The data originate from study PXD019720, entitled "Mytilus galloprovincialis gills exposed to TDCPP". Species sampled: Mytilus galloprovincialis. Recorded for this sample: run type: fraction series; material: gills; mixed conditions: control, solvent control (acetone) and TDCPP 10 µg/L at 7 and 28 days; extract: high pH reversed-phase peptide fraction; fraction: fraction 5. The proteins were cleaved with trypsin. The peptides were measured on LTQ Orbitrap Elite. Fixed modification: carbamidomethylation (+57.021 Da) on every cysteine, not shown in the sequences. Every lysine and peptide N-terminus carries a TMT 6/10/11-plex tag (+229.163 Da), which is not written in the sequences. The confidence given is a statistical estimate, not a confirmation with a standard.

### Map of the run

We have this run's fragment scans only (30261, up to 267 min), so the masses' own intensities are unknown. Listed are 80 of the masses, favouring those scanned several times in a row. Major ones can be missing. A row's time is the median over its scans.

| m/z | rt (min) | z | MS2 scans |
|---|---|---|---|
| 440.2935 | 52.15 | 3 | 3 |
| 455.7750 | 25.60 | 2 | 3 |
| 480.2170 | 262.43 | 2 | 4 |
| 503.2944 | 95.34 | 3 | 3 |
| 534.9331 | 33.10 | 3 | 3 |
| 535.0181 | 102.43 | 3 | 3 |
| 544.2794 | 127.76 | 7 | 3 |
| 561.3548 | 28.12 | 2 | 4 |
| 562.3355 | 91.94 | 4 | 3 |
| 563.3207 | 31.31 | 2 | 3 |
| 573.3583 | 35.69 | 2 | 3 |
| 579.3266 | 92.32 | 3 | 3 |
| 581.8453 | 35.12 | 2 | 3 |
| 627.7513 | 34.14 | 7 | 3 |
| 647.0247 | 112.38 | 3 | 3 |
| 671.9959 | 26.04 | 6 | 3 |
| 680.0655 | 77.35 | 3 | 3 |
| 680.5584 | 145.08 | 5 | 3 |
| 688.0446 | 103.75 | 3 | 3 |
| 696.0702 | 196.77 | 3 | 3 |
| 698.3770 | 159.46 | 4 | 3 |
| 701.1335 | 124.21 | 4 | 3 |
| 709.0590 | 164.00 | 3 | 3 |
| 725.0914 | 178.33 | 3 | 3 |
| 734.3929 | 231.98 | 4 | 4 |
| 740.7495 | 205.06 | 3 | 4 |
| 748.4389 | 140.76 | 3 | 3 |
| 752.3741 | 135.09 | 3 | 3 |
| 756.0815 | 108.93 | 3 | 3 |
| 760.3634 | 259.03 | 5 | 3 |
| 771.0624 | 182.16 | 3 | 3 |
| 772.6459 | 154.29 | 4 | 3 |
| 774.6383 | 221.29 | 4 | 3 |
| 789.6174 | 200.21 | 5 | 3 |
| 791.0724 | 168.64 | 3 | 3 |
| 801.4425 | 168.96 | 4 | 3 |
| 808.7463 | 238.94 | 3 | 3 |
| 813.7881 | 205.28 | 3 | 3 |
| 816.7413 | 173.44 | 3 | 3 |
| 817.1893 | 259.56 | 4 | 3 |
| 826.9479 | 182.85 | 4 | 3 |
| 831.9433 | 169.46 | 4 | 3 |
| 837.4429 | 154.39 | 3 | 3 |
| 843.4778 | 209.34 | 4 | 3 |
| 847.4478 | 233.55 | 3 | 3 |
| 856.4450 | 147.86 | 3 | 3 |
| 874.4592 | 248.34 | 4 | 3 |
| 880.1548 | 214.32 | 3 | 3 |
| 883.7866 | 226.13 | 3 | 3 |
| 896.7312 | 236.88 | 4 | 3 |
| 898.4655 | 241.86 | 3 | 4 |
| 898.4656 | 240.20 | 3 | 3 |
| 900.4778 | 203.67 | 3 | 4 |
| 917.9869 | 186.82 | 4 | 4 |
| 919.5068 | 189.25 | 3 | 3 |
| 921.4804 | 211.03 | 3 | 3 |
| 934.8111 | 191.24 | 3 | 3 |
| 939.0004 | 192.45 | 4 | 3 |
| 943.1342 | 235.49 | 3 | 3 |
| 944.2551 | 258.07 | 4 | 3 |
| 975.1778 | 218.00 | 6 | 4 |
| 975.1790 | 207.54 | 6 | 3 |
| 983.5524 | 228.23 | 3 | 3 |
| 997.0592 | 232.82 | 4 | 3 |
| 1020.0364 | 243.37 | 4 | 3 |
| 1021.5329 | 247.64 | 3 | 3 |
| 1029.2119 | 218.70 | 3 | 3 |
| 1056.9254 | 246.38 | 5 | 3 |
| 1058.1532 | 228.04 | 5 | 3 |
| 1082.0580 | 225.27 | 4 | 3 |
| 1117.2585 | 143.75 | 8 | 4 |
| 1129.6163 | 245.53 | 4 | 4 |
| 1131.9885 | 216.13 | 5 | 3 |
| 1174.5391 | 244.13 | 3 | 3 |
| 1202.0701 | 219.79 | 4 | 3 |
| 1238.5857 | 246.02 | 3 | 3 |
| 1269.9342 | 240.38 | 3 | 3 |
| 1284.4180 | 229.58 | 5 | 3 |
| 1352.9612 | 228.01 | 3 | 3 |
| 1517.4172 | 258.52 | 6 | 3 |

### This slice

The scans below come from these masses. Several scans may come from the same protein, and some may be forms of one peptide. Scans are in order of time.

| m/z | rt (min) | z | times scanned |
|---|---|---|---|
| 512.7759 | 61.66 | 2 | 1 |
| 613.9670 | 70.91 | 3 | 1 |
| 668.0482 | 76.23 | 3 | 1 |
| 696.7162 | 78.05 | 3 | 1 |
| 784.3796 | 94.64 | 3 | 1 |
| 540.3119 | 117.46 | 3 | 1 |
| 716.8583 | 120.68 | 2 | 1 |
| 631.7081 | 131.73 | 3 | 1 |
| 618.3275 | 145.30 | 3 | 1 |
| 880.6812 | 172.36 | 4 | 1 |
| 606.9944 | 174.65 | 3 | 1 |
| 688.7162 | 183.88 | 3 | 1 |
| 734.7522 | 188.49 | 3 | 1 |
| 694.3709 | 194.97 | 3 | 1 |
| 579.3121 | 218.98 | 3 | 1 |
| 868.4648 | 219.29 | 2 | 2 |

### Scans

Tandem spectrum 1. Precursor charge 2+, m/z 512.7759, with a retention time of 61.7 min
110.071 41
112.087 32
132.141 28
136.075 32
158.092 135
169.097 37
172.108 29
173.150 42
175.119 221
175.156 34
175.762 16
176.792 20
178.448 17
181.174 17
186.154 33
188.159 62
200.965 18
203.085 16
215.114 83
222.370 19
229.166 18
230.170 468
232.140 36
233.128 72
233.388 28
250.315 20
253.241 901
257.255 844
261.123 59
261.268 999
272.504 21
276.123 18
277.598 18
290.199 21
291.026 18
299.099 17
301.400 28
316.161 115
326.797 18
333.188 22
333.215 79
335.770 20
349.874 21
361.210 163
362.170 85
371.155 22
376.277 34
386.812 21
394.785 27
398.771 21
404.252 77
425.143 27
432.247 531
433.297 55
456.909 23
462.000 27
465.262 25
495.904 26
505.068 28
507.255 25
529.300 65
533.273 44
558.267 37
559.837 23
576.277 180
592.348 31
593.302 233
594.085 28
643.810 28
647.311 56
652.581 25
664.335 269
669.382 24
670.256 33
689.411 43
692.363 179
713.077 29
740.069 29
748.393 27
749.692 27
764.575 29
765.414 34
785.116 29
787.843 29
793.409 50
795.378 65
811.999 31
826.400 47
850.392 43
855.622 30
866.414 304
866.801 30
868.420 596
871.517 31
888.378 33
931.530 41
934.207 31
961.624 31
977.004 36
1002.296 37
Peak annotations: y1 (175.119), y2 (232.140), y3 (333.188), y5 (593.302), y6 (664.335), b1 (361.210), b2 (432.247), b3 (529.300), b4 (692.363), b5 (793.409), y1-NH3 (158.092), y2-NH3 (215.114), y3-NH3 (316.161), y5-NH3 (576.277), y6-NH3 (647.311), a1 (333.215), a2 (404.252), a5 (765.414), internal PYT (362.170), immonium R-NH3 (112.087), immonium Y (136.075), intact tag (230.170)
Suggested sequence: MAPYTGR
Estimated probability: 99%
Source protein: Actinin alpha (MGAL_10B074205, A0A8B6H3U1)

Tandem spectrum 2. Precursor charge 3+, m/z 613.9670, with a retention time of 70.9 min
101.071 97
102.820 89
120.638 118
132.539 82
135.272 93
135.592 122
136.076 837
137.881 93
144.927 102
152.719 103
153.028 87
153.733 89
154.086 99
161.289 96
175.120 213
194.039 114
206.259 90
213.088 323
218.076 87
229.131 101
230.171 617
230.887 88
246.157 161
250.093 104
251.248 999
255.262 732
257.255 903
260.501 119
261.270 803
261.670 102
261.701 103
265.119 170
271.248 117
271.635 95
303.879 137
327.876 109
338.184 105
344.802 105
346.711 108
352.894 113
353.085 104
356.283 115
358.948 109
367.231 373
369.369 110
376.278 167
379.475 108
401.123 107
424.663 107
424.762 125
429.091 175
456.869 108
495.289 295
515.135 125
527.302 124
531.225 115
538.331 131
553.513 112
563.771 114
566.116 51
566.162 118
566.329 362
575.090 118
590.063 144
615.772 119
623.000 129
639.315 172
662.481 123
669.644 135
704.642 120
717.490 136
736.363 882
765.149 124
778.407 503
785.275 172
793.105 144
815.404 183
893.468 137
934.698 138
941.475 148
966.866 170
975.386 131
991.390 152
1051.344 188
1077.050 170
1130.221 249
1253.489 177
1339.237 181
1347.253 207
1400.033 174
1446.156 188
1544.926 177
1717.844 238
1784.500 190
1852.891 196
Peak annotations: y1 (175.120), y2 (246.157), y5 (639.315), y6 (736.363), b1 (367.231), b2 (495.289), b3 (566.329), b5 (778.407), b6 (941.475), y2-NH3 (229.131), a3 (538.331), immonium Q (101.071), immonium Y (136.076), intact tag (230.171)
Suggested sequence: HQAPDYYPTYEAR
Estimated probability: 99%
Source protein: Uncharacterized protein (MGAL_10B028609, A0A8B6DTP8)

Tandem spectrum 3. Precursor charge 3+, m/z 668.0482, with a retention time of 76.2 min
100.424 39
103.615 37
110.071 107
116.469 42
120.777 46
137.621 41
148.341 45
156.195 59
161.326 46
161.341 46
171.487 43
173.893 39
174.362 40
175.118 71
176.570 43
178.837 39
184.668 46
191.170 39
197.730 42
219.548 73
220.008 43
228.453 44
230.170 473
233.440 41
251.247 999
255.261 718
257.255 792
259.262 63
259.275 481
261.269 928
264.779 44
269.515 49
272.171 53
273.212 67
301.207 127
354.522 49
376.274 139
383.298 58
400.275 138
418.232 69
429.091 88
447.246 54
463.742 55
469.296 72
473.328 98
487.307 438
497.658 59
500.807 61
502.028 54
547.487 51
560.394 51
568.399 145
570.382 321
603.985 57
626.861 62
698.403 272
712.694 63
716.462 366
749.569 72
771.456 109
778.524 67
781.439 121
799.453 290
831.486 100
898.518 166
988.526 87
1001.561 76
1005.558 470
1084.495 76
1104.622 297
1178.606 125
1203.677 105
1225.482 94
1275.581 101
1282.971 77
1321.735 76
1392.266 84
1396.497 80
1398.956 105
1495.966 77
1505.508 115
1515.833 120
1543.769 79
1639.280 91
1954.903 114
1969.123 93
Peak annotations: y1 (175.118), y2 (272.171), y4 (716.462), y5 (831.486), y7 (1005.558), y8 (1104.622), y12 (1515.833), b1 (301.207), b2 (400.275), b3 (487.307), b5 (698.403), b6 (799.453), b7 (898.518), y7-NH3 (988.526), b3-H2O (469.296), b6-H2O (781.439), a1 (273.212), a6 (771.456), intact tag (230.170)
Suggested sequence: AVSPNTVVSSN(+0.98)SKPR
Estimated probability: 99%
Source protein: LIM domain-binding protein 3 (MGAL_10B062920, A0A8B6DNG4)

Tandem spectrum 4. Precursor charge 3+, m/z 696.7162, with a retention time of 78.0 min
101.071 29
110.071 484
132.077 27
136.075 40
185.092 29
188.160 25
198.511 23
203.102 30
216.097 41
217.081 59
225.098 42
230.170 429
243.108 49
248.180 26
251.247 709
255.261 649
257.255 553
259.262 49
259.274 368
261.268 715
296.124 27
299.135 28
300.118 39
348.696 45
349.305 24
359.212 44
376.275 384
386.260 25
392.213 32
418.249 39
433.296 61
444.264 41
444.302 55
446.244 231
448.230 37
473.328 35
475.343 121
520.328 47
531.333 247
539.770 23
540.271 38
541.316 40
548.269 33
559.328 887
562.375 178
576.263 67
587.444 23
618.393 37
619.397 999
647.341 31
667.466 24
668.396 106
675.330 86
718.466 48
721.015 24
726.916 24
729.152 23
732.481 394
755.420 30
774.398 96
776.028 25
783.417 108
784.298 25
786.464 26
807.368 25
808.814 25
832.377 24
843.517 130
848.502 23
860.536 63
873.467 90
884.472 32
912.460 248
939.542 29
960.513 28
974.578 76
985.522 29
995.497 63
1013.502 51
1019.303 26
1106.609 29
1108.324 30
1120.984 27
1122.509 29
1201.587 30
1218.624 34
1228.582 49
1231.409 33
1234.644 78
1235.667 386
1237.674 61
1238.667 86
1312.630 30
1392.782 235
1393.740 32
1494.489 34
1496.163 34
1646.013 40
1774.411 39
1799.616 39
Peak annotations: y1 (376.275), y2 (475.343), y3 (562.375), y4 (619.397), y5 (732.481), y6 (860.536), y7 (974.578), b1 (359.212), b2 (446.244), b3 (559.328), b4^2 (348.696), b5 (783.417), b5^2 (392.213), b6 (912.460), b7 (1013.502), y6-NH3 (843.517), b3-H2O (541.316), b7-H2O (995.497), a2 (418.249), a3 (531.333), a5 (755.420), internal TT-H2O (185.092), internal TT (203.102), internal TN (216.097), internal SE (217.081), internal HS (225.098), internal NQ (243.108), immonium Q (101.071), immonium H (110.071), intact tag (230.170)
Suggested sequence: ESIHSETTNQLGSVK
Estimated probability: 99%
Source protein: EF-hand domain-containing protein (MGAL_10B057495, A0A8B6G050)

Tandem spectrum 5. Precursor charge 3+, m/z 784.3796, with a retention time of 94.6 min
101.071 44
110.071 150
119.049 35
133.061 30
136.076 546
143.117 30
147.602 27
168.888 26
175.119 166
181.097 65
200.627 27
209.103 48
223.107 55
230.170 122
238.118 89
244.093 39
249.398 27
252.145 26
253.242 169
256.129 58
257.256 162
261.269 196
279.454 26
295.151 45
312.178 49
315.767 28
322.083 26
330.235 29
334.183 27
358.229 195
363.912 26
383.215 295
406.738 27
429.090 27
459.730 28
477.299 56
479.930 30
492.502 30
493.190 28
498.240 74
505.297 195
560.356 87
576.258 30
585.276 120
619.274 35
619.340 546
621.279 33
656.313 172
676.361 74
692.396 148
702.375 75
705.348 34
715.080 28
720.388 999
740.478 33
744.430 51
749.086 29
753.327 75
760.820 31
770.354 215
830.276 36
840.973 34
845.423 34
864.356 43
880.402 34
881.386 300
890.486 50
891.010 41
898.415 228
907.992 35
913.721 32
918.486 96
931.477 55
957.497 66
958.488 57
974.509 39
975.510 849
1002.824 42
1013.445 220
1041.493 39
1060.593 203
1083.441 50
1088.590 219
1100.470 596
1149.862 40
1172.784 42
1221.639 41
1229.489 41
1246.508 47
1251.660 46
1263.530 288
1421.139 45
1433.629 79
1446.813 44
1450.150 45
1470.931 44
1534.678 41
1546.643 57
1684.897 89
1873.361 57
Peak annotations: y1 (175.119), y2 (312.178), y3 (383.215), y4 (498.240), y5 (585.276), y6 (656.313), y7 (770.354), y8 (898.415), y9 (1013.445), y10 (1100.470), y11 (1263.530), y13 (1433.629), y14 (1534.678), b1 (358.229), b2 (505.297), b3 (619.340), b4 (720.388), b6 (918.486), b7 (975.510), b8 (1088.590), b9 (1251.660), y2-NH3 (295.151), y7-NH3 (753.327), y8-H2O (880.402), y8-NH3 (881.386), y10-NH3 (1083.441), y11-NH3 (1246.508), b4-H2O (702.375), b7-H2O (957.497), b7-NH3 (958.488), a1 (330.235), a2 (477.299), a4 (692.396), a8 (1060.593), internal AH (209.103), internal PTG-H2O (238.118), internal DQ (244.093), internal PTG (256.129), immonium Q (101.071), immonium H (110.071), immonium Y (136.076), intact tag (230.170)
Suggested sequence: QFNTPTGLYSDQNASDAHR
Estimated probability: 99%
Source protein: LIM domain-binding protein 3 (MGAL_10B062920, A0A8B6DNG4)

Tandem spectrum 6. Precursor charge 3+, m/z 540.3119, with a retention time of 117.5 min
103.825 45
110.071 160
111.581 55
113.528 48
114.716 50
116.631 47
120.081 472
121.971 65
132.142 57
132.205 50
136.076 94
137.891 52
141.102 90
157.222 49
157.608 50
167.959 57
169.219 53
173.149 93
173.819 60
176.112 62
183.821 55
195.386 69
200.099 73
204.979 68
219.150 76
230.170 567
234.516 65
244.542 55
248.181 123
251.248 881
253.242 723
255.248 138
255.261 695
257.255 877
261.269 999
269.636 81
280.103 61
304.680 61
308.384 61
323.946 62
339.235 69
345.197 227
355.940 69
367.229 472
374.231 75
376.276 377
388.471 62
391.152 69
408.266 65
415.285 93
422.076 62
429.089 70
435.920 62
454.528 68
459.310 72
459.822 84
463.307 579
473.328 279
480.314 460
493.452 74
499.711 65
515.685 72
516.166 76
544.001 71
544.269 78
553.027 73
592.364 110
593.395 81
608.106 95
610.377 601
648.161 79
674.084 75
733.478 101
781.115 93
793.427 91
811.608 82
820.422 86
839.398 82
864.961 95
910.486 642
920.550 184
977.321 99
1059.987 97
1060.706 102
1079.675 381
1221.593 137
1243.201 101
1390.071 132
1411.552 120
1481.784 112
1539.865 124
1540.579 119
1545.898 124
Peak annotations: y1 (376.276), y2 (463.307), y3 (610.377), b1 (367.229), b2 (480.314), b3 (593.395), b6 (910.486), y3-H2O (592.364), a1 (339.235), immonium H (110.071), immonium F (120.081), intact tag (230.170)
Suggested sequence: HLIDSDVFSK
Estimated probability: 99%
Source protein: C2 domain-containing protein (MGAL_10B045130, A0A8B6EBS6)

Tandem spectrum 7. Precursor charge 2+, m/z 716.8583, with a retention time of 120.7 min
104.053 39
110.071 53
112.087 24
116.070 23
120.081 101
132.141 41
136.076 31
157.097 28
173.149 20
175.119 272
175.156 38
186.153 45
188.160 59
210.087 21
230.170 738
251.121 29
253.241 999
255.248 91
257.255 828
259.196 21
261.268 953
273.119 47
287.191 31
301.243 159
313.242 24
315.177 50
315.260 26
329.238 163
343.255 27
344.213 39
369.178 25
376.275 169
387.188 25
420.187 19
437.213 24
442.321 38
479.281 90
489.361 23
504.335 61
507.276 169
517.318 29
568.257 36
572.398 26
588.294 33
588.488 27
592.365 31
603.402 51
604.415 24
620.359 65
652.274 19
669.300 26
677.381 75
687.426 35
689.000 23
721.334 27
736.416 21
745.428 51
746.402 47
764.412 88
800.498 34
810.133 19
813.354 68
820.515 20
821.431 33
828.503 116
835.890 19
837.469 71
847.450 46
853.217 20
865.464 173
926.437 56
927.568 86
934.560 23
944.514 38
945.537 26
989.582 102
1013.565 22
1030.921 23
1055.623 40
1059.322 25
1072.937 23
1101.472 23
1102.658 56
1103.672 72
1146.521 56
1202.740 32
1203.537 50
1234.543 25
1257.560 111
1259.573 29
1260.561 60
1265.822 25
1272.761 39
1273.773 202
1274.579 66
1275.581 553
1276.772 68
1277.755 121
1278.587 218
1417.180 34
Peak annotations: y1 (175.119), y3 (437.213), y4 (568.257), y5 (669.300), y7 (813.354), y8 (926.437), y10 (1146.521), b1 (287.191), b2 (344.213), b3 (507.276), b4 (620.359), b5 (677.381), b6 (764.412), b7 (865.464), y2-NH3 (273.119), y3-NH3 (420.187), y5-NH3 (652.274), b6-H2O (746.402), b7-H2O (847.450), a1 (259.196), a3 (479.281), a4 (592.365), a6 (736.416), a7 (837.469), immonium M (104.053), immonium R-NH3 (112.087), immonium F (120.081), immonium Y (136.076), intact tag (230.170)
Suggested sequence: GGYIGSTMFDR
Estimated probability: 99%
Source protein: E2 NEDD8-conjugating enzyme (MGAL_10B077453, A0A8B6CLG9)

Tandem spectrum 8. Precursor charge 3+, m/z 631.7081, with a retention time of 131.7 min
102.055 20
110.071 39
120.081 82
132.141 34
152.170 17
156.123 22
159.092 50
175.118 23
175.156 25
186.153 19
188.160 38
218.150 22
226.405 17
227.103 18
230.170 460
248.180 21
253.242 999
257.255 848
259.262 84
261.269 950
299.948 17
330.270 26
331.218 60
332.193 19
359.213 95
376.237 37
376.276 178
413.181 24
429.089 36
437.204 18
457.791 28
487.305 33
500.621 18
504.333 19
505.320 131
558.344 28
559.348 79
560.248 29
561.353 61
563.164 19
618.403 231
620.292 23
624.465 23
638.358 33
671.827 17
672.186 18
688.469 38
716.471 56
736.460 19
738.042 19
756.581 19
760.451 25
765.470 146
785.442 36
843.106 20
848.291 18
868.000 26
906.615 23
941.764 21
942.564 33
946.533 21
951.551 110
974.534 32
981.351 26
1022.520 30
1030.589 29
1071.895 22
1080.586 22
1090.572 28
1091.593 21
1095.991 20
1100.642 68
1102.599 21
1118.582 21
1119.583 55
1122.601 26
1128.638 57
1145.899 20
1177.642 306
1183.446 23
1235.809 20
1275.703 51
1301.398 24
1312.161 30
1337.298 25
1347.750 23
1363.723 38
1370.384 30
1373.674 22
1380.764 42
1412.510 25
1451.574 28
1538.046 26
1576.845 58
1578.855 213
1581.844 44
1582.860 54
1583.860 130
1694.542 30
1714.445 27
Peak annotations: y1 (376.276), y2 (505.320), y3 (618.403), y4 (765.470), y5 (951.551), y6 (1080.586), y7 (1177.642), b1 (359.213), b2 (716.471), b4 (942.564), b5 (1128.638), b6 (1275.703), b6^2 (638.358), y2-H2O (487.305), a1 (331.218), a2 (688.469), a5 (1100.642), internal PEW (413.181), internal PEWF (560.248), immonium E (102.055), immonium F (120.081), immonium W (159.092), intact tag (230.170)
Suggested sequence: EKPEWFLEK
Estimated probability: 99%
Source protein: Glutathione S-transferase omega (MGAL_10B008950, A0A8B6CNZ9)

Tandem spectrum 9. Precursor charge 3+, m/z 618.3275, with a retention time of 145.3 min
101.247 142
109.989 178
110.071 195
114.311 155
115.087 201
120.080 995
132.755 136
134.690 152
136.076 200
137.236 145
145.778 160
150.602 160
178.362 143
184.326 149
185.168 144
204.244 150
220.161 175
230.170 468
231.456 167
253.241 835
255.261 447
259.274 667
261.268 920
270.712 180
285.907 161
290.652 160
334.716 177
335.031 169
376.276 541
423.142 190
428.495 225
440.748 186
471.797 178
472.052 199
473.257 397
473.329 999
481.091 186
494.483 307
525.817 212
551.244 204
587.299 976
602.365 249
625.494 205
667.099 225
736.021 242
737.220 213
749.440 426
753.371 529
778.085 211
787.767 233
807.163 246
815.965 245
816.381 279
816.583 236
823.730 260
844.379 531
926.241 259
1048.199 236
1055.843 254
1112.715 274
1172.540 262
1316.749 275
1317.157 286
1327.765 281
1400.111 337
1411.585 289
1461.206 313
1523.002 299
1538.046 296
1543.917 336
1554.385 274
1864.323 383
Peak annotations: y1 (376.276), y2 (473.329), y3 (602.365), y4 (749.440), b2 (473.257), b3 (587.299), b5 (844.379), immonium F (120.080), intact tag (230.170)
Suggested sequence: DQNPCIFFEPK
Estimated probability: 99%
Source protein: 2-oxoisovalerate dehydrogenase E1 component beta subunit (MGAL_10B068134, A0A8B6CTD7)

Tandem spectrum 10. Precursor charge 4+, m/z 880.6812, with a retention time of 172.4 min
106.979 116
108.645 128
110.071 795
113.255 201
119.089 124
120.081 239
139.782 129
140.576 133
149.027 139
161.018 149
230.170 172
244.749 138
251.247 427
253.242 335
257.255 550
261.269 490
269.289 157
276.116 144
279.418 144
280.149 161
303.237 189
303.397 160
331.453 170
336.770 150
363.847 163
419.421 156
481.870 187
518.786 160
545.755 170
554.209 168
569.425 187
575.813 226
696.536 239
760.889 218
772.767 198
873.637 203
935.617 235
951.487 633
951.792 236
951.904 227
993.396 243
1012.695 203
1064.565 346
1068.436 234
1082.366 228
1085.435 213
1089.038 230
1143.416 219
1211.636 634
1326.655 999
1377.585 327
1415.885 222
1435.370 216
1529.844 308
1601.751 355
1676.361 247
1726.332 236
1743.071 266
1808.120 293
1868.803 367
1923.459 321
Peak annotations: y8 (951.487), y9 (1064.565), y10 (1211.636), y11 (1326.655), y13^2 (760.889), immonium H (110.071), immonium F (120.081), intact tag (230.170)
Suggested sequence: SIKVECYDWDADGGHDFIGEFQTTLR selected as M+2
Estimated probability: 60%
Lower-ranked matches: none of these 40%
Source protein: C2 domain-containing protein (MGAL_10B045130, A0A8B6EBS6), if the peptide is right

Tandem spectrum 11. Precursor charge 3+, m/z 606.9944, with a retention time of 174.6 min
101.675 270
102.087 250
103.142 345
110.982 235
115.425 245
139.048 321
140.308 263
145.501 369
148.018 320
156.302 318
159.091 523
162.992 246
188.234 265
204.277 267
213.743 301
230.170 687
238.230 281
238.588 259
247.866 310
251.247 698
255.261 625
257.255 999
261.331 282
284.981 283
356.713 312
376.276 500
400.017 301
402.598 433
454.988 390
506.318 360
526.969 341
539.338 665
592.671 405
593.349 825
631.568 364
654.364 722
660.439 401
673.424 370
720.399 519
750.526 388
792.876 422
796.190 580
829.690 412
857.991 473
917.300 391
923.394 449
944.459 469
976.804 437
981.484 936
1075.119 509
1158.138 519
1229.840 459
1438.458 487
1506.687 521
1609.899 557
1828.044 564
Peak annotations: y1 (376.276), y2 (539.338), y3 (654.364), b2 (506.318), b3 (593.349), b6 (981.484), immonium W (159.091), intact tag (230.170)
Suggested sequence: LYSWSDALDYK
Estimated probability: 99%
Source protein: Uncharacterized protein (MGAL_10B068679, A0A8B6CG35)

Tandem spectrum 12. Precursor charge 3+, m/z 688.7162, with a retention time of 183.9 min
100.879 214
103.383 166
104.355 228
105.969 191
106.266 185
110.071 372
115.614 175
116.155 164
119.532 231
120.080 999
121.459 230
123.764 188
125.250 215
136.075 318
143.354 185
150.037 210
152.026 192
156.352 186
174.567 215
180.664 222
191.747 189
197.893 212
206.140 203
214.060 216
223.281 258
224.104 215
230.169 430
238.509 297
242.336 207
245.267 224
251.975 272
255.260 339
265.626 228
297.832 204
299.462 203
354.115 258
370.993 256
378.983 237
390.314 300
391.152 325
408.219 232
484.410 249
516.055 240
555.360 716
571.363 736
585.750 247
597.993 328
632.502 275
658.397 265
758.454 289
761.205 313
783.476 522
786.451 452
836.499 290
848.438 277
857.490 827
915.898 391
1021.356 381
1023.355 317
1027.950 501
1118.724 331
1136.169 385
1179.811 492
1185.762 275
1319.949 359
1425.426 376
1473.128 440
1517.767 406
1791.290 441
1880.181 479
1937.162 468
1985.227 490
Peak annotations: y5 (555.360), y7 (783.476), b3 (571.363), b4 (658.397), b5 (786.451), b6 (857.490), a5 (758.454), immonium F (120.080), immonium Y (136.075), intact tag (230.169)
Suggested sequence: VIESQAFNYLDAPVLR
Estimated probability: 90%
Source protein: Pyruvate dehydrogenase E1 component subunit beta (MGAL_10B004524, A0A8B6FHZ6)

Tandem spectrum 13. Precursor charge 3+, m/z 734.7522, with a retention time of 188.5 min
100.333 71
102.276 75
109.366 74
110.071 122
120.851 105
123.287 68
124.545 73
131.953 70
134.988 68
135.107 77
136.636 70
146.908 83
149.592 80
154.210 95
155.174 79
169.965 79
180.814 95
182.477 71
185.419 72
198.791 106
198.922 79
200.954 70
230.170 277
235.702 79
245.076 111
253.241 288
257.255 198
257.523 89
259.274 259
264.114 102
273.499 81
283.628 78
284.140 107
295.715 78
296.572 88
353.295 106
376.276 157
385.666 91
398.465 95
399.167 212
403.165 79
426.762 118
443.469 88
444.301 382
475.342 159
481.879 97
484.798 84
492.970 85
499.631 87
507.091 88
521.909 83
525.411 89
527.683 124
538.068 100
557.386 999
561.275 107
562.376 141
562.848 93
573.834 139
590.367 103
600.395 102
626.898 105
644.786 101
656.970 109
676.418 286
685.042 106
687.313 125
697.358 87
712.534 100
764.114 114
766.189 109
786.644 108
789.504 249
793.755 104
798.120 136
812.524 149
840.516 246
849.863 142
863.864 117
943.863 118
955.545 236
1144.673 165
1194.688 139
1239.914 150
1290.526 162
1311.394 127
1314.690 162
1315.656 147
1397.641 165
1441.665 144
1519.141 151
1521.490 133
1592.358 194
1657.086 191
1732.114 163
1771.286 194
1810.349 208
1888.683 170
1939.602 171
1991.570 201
Peak annotations: y1 (376.276), y2 (475.342), y3 (562.376), y4 (676.418), y5 (789.504), b2 (444.301), b3 (557.386), b5 (840.516), b6 (955.545), a5 (812.524), internal PWD (399.167), intact tag (230.170)
Suggested sequence: TILPWDEETVINSVK
Estimated probability: 99%
Source protein: 2-oxoisovalerate dehydrogenase E1 component beta subunit (MGAL_10B068134, A0A8B6CTD7)

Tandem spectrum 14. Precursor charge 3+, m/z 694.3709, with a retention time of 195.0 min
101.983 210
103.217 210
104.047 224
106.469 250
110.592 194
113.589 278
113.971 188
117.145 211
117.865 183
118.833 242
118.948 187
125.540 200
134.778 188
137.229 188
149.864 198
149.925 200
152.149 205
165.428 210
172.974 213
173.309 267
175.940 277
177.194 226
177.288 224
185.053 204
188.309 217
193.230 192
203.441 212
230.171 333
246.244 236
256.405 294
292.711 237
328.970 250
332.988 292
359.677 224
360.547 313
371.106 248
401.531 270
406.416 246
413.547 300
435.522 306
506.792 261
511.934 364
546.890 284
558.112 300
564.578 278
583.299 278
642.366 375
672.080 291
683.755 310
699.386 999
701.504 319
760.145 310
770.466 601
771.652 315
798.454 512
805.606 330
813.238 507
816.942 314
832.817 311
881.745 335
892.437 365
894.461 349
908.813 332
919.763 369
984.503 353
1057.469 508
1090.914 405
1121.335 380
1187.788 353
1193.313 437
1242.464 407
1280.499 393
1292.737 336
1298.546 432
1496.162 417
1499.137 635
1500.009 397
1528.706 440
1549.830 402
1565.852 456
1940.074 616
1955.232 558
Peak annotations: y6 (894.461), b4 (642.366), b5 (699.386), b6 (798.454), y13-NH3^2 (816.942), a6 (770.466), intact tag (230.171)
Suggested sequence: SDPIGVLFEMDSANK
Estimated probability: 90%
Source protein: C2 domain-containing protein (MGAL_10B045130, A0A8B6EBS6)

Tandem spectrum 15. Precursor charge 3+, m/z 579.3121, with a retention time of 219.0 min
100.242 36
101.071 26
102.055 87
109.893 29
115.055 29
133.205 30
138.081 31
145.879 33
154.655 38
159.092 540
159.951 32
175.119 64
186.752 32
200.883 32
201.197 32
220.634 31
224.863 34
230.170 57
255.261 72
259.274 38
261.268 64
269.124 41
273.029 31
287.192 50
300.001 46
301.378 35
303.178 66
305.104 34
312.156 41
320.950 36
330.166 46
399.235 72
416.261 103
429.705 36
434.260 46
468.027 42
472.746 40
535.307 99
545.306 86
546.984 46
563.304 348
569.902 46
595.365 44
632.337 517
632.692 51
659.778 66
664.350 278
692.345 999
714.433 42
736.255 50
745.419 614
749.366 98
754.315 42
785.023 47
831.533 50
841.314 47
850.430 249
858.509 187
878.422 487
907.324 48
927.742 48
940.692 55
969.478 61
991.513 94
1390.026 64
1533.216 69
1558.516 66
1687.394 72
Peak annotations: y1 (175.119), y2 (303.178), y3 (416.261), y4 (545.306), y5 (632.337), y6 (745.419), y7 (858.509), b1 (287.192), b2 (434.260), b3 (563.304), b4 (692.345), b5 (878.422), b6 (991.513), y3-NH3 (399.235), a3 (535.307), a4 (664.350), a5 (850.430), internal LSE-H2O (312.156), internal LSE (330.166), immonium Q (101.071), immonium E (102.055), immonium W (159.092), intact tag (230.170)
Suggested sequence: GFEEWLLSELQR
Estimated probability: 99%
Source protein: Actinin alpha (MGAL_10B074205, A0A8B6H3U1)

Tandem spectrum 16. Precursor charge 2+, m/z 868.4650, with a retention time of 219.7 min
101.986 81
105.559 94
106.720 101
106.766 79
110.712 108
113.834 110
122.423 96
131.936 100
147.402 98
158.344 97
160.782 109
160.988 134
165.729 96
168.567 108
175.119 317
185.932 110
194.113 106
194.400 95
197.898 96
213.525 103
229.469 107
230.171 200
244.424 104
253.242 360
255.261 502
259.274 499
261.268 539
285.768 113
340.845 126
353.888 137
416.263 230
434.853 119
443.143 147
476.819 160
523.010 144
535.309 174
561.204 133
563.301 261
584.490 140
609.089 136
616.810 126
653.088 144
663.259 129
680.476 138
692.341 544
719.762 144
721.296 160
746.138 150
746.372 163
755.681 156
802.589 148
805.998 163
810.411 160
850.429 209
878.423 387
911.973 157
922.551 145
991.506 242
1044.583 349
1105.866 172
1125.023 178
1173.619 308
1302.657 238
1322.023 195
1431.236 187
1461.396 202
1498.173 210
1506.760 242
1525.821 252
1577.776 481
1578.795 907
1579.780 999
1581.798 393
The same neutral mass as scan 15, in a different charge state. Shared peaks include that scan's b3, b4, b5, b6, y1 and y3.
Peak annotations: y1 (175.119), y3 (416.263), y8 (1044.583), y9 (1173.619), y10 (1302.657), b3 (563.301), b4 (692.341), b5 (878.423), b6 (991.506), a3 (535.309), a5 (850.429), intact tag (230.171)
Suggested sequence: GFEEWLLSELQR
Estimated probability: 99%
Source protein: Actinin alpha (MGAL_10B074205, A0A8B6H3U1)

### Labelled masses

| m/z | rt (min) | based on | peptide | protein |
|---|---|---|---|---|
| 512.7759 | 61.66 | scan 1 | MAPYTGR | Actinin alpha (A0A8B6H3U1) |
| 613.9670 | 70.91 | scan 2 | HQAPDYYPTYEAR | Uncharacterized protein (A0A8B6DTP8) |
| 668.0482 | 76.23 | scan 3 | AVSPNTVVSSN(+0.98)SKPR | LIM domain-binding protein 3 (A0A8B6DNG4) |
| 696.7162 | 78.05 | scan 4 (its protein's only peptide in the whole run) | ESIHSETTNQLGSVK | EF-hand domain-containing protein (A0A8B6G050) (rests on one peptide) |
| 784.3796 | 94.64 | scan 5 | QFNTPTGLYSDQNASDAHR | LIM domain-binding protein 3 (A0A8B6DNG4) |
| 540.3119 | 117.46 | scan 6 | HLIDSDVFSK | C2 domain-containing protein (A0A8B6EBS6) |
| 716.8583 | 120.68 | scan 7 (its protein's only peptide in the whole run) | GGYIGSTMFDR | E2 NEDD8-conjugating enzyme (A0A8B6CLG9) (rests on one peptide) |
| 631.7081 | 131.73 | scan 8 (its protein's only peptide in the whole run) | EKPEWFLEK | Glutathione S-transferase omega (A0A8B6CNZ9) (rests on one peptide) |
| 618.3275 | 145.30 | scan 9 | DQNPCIFFEPK | 2-oxoisovalerate dehydrogenase E1 component beta subunit (A0A8B6CTD7) |
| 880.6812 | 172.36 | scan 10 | SIKVECYDWDADGGHDFIGEFQTTLR selected as M+2 (uncertain) | C2 domain-containing protein (A0A8B6EBS6), if the peptide is right |
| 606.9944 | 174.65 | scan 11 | LYSWSDALDYK | Uncharacterized protein (A0A8B6CG35) |
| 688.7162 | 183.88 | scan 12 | VIESQAFNYLDAPVLR | Pyruvate dehydrogenase E1 component subunit beta (A0A8B6FHZ6) |
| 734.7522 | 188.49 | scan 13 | TILPWDEETVINSVK | 2-oxoisovalerate dehydrogenase E1 component beta subunit (A0A8B6CTD7) |
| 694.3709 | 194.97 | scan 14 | SDPIGVLFEMDSANK | C2 domain-containing protein (A0A8B6EBS6) |
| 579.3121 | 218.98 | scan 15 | GFEEWLLSELQR | Actinin alpha (A0A8B6H3U1) |
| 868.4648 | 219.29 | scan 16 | GFEEWLLSELQR | Actinin alpha (A0A8B6H3U1) |

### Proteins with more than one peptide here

- Scans 1, 15 and 16: 2 peptides of Actinin alpha (MGAL_10B074205, A0A8B6H3U1). These scans cover residues 187-198 and 673-679 of its 701 residues.
- Scans 3 and 5: 2 peptides of LIM domain-binding protein 3 (MGAL_10B062920, A0A8B6DNG4). These scans cover residues 105-138 of its 483 residues.
- Scans 6 and 14: 2 peptides of C2 domain-containing protein (MGAL_10B045130, A0A8B6EBS6). These scans cover residues 26-50 of its 781 residues. Scan 10 may belong here too.
- Scans 9 and 13: 2 peptides of 2-oxoisovalerate dehydrogenase E1 component beta subunit (MGAL_10B068134, A0A8B6CTD7). These scans cover residues 742-752 and 817-831 of its 904 residues.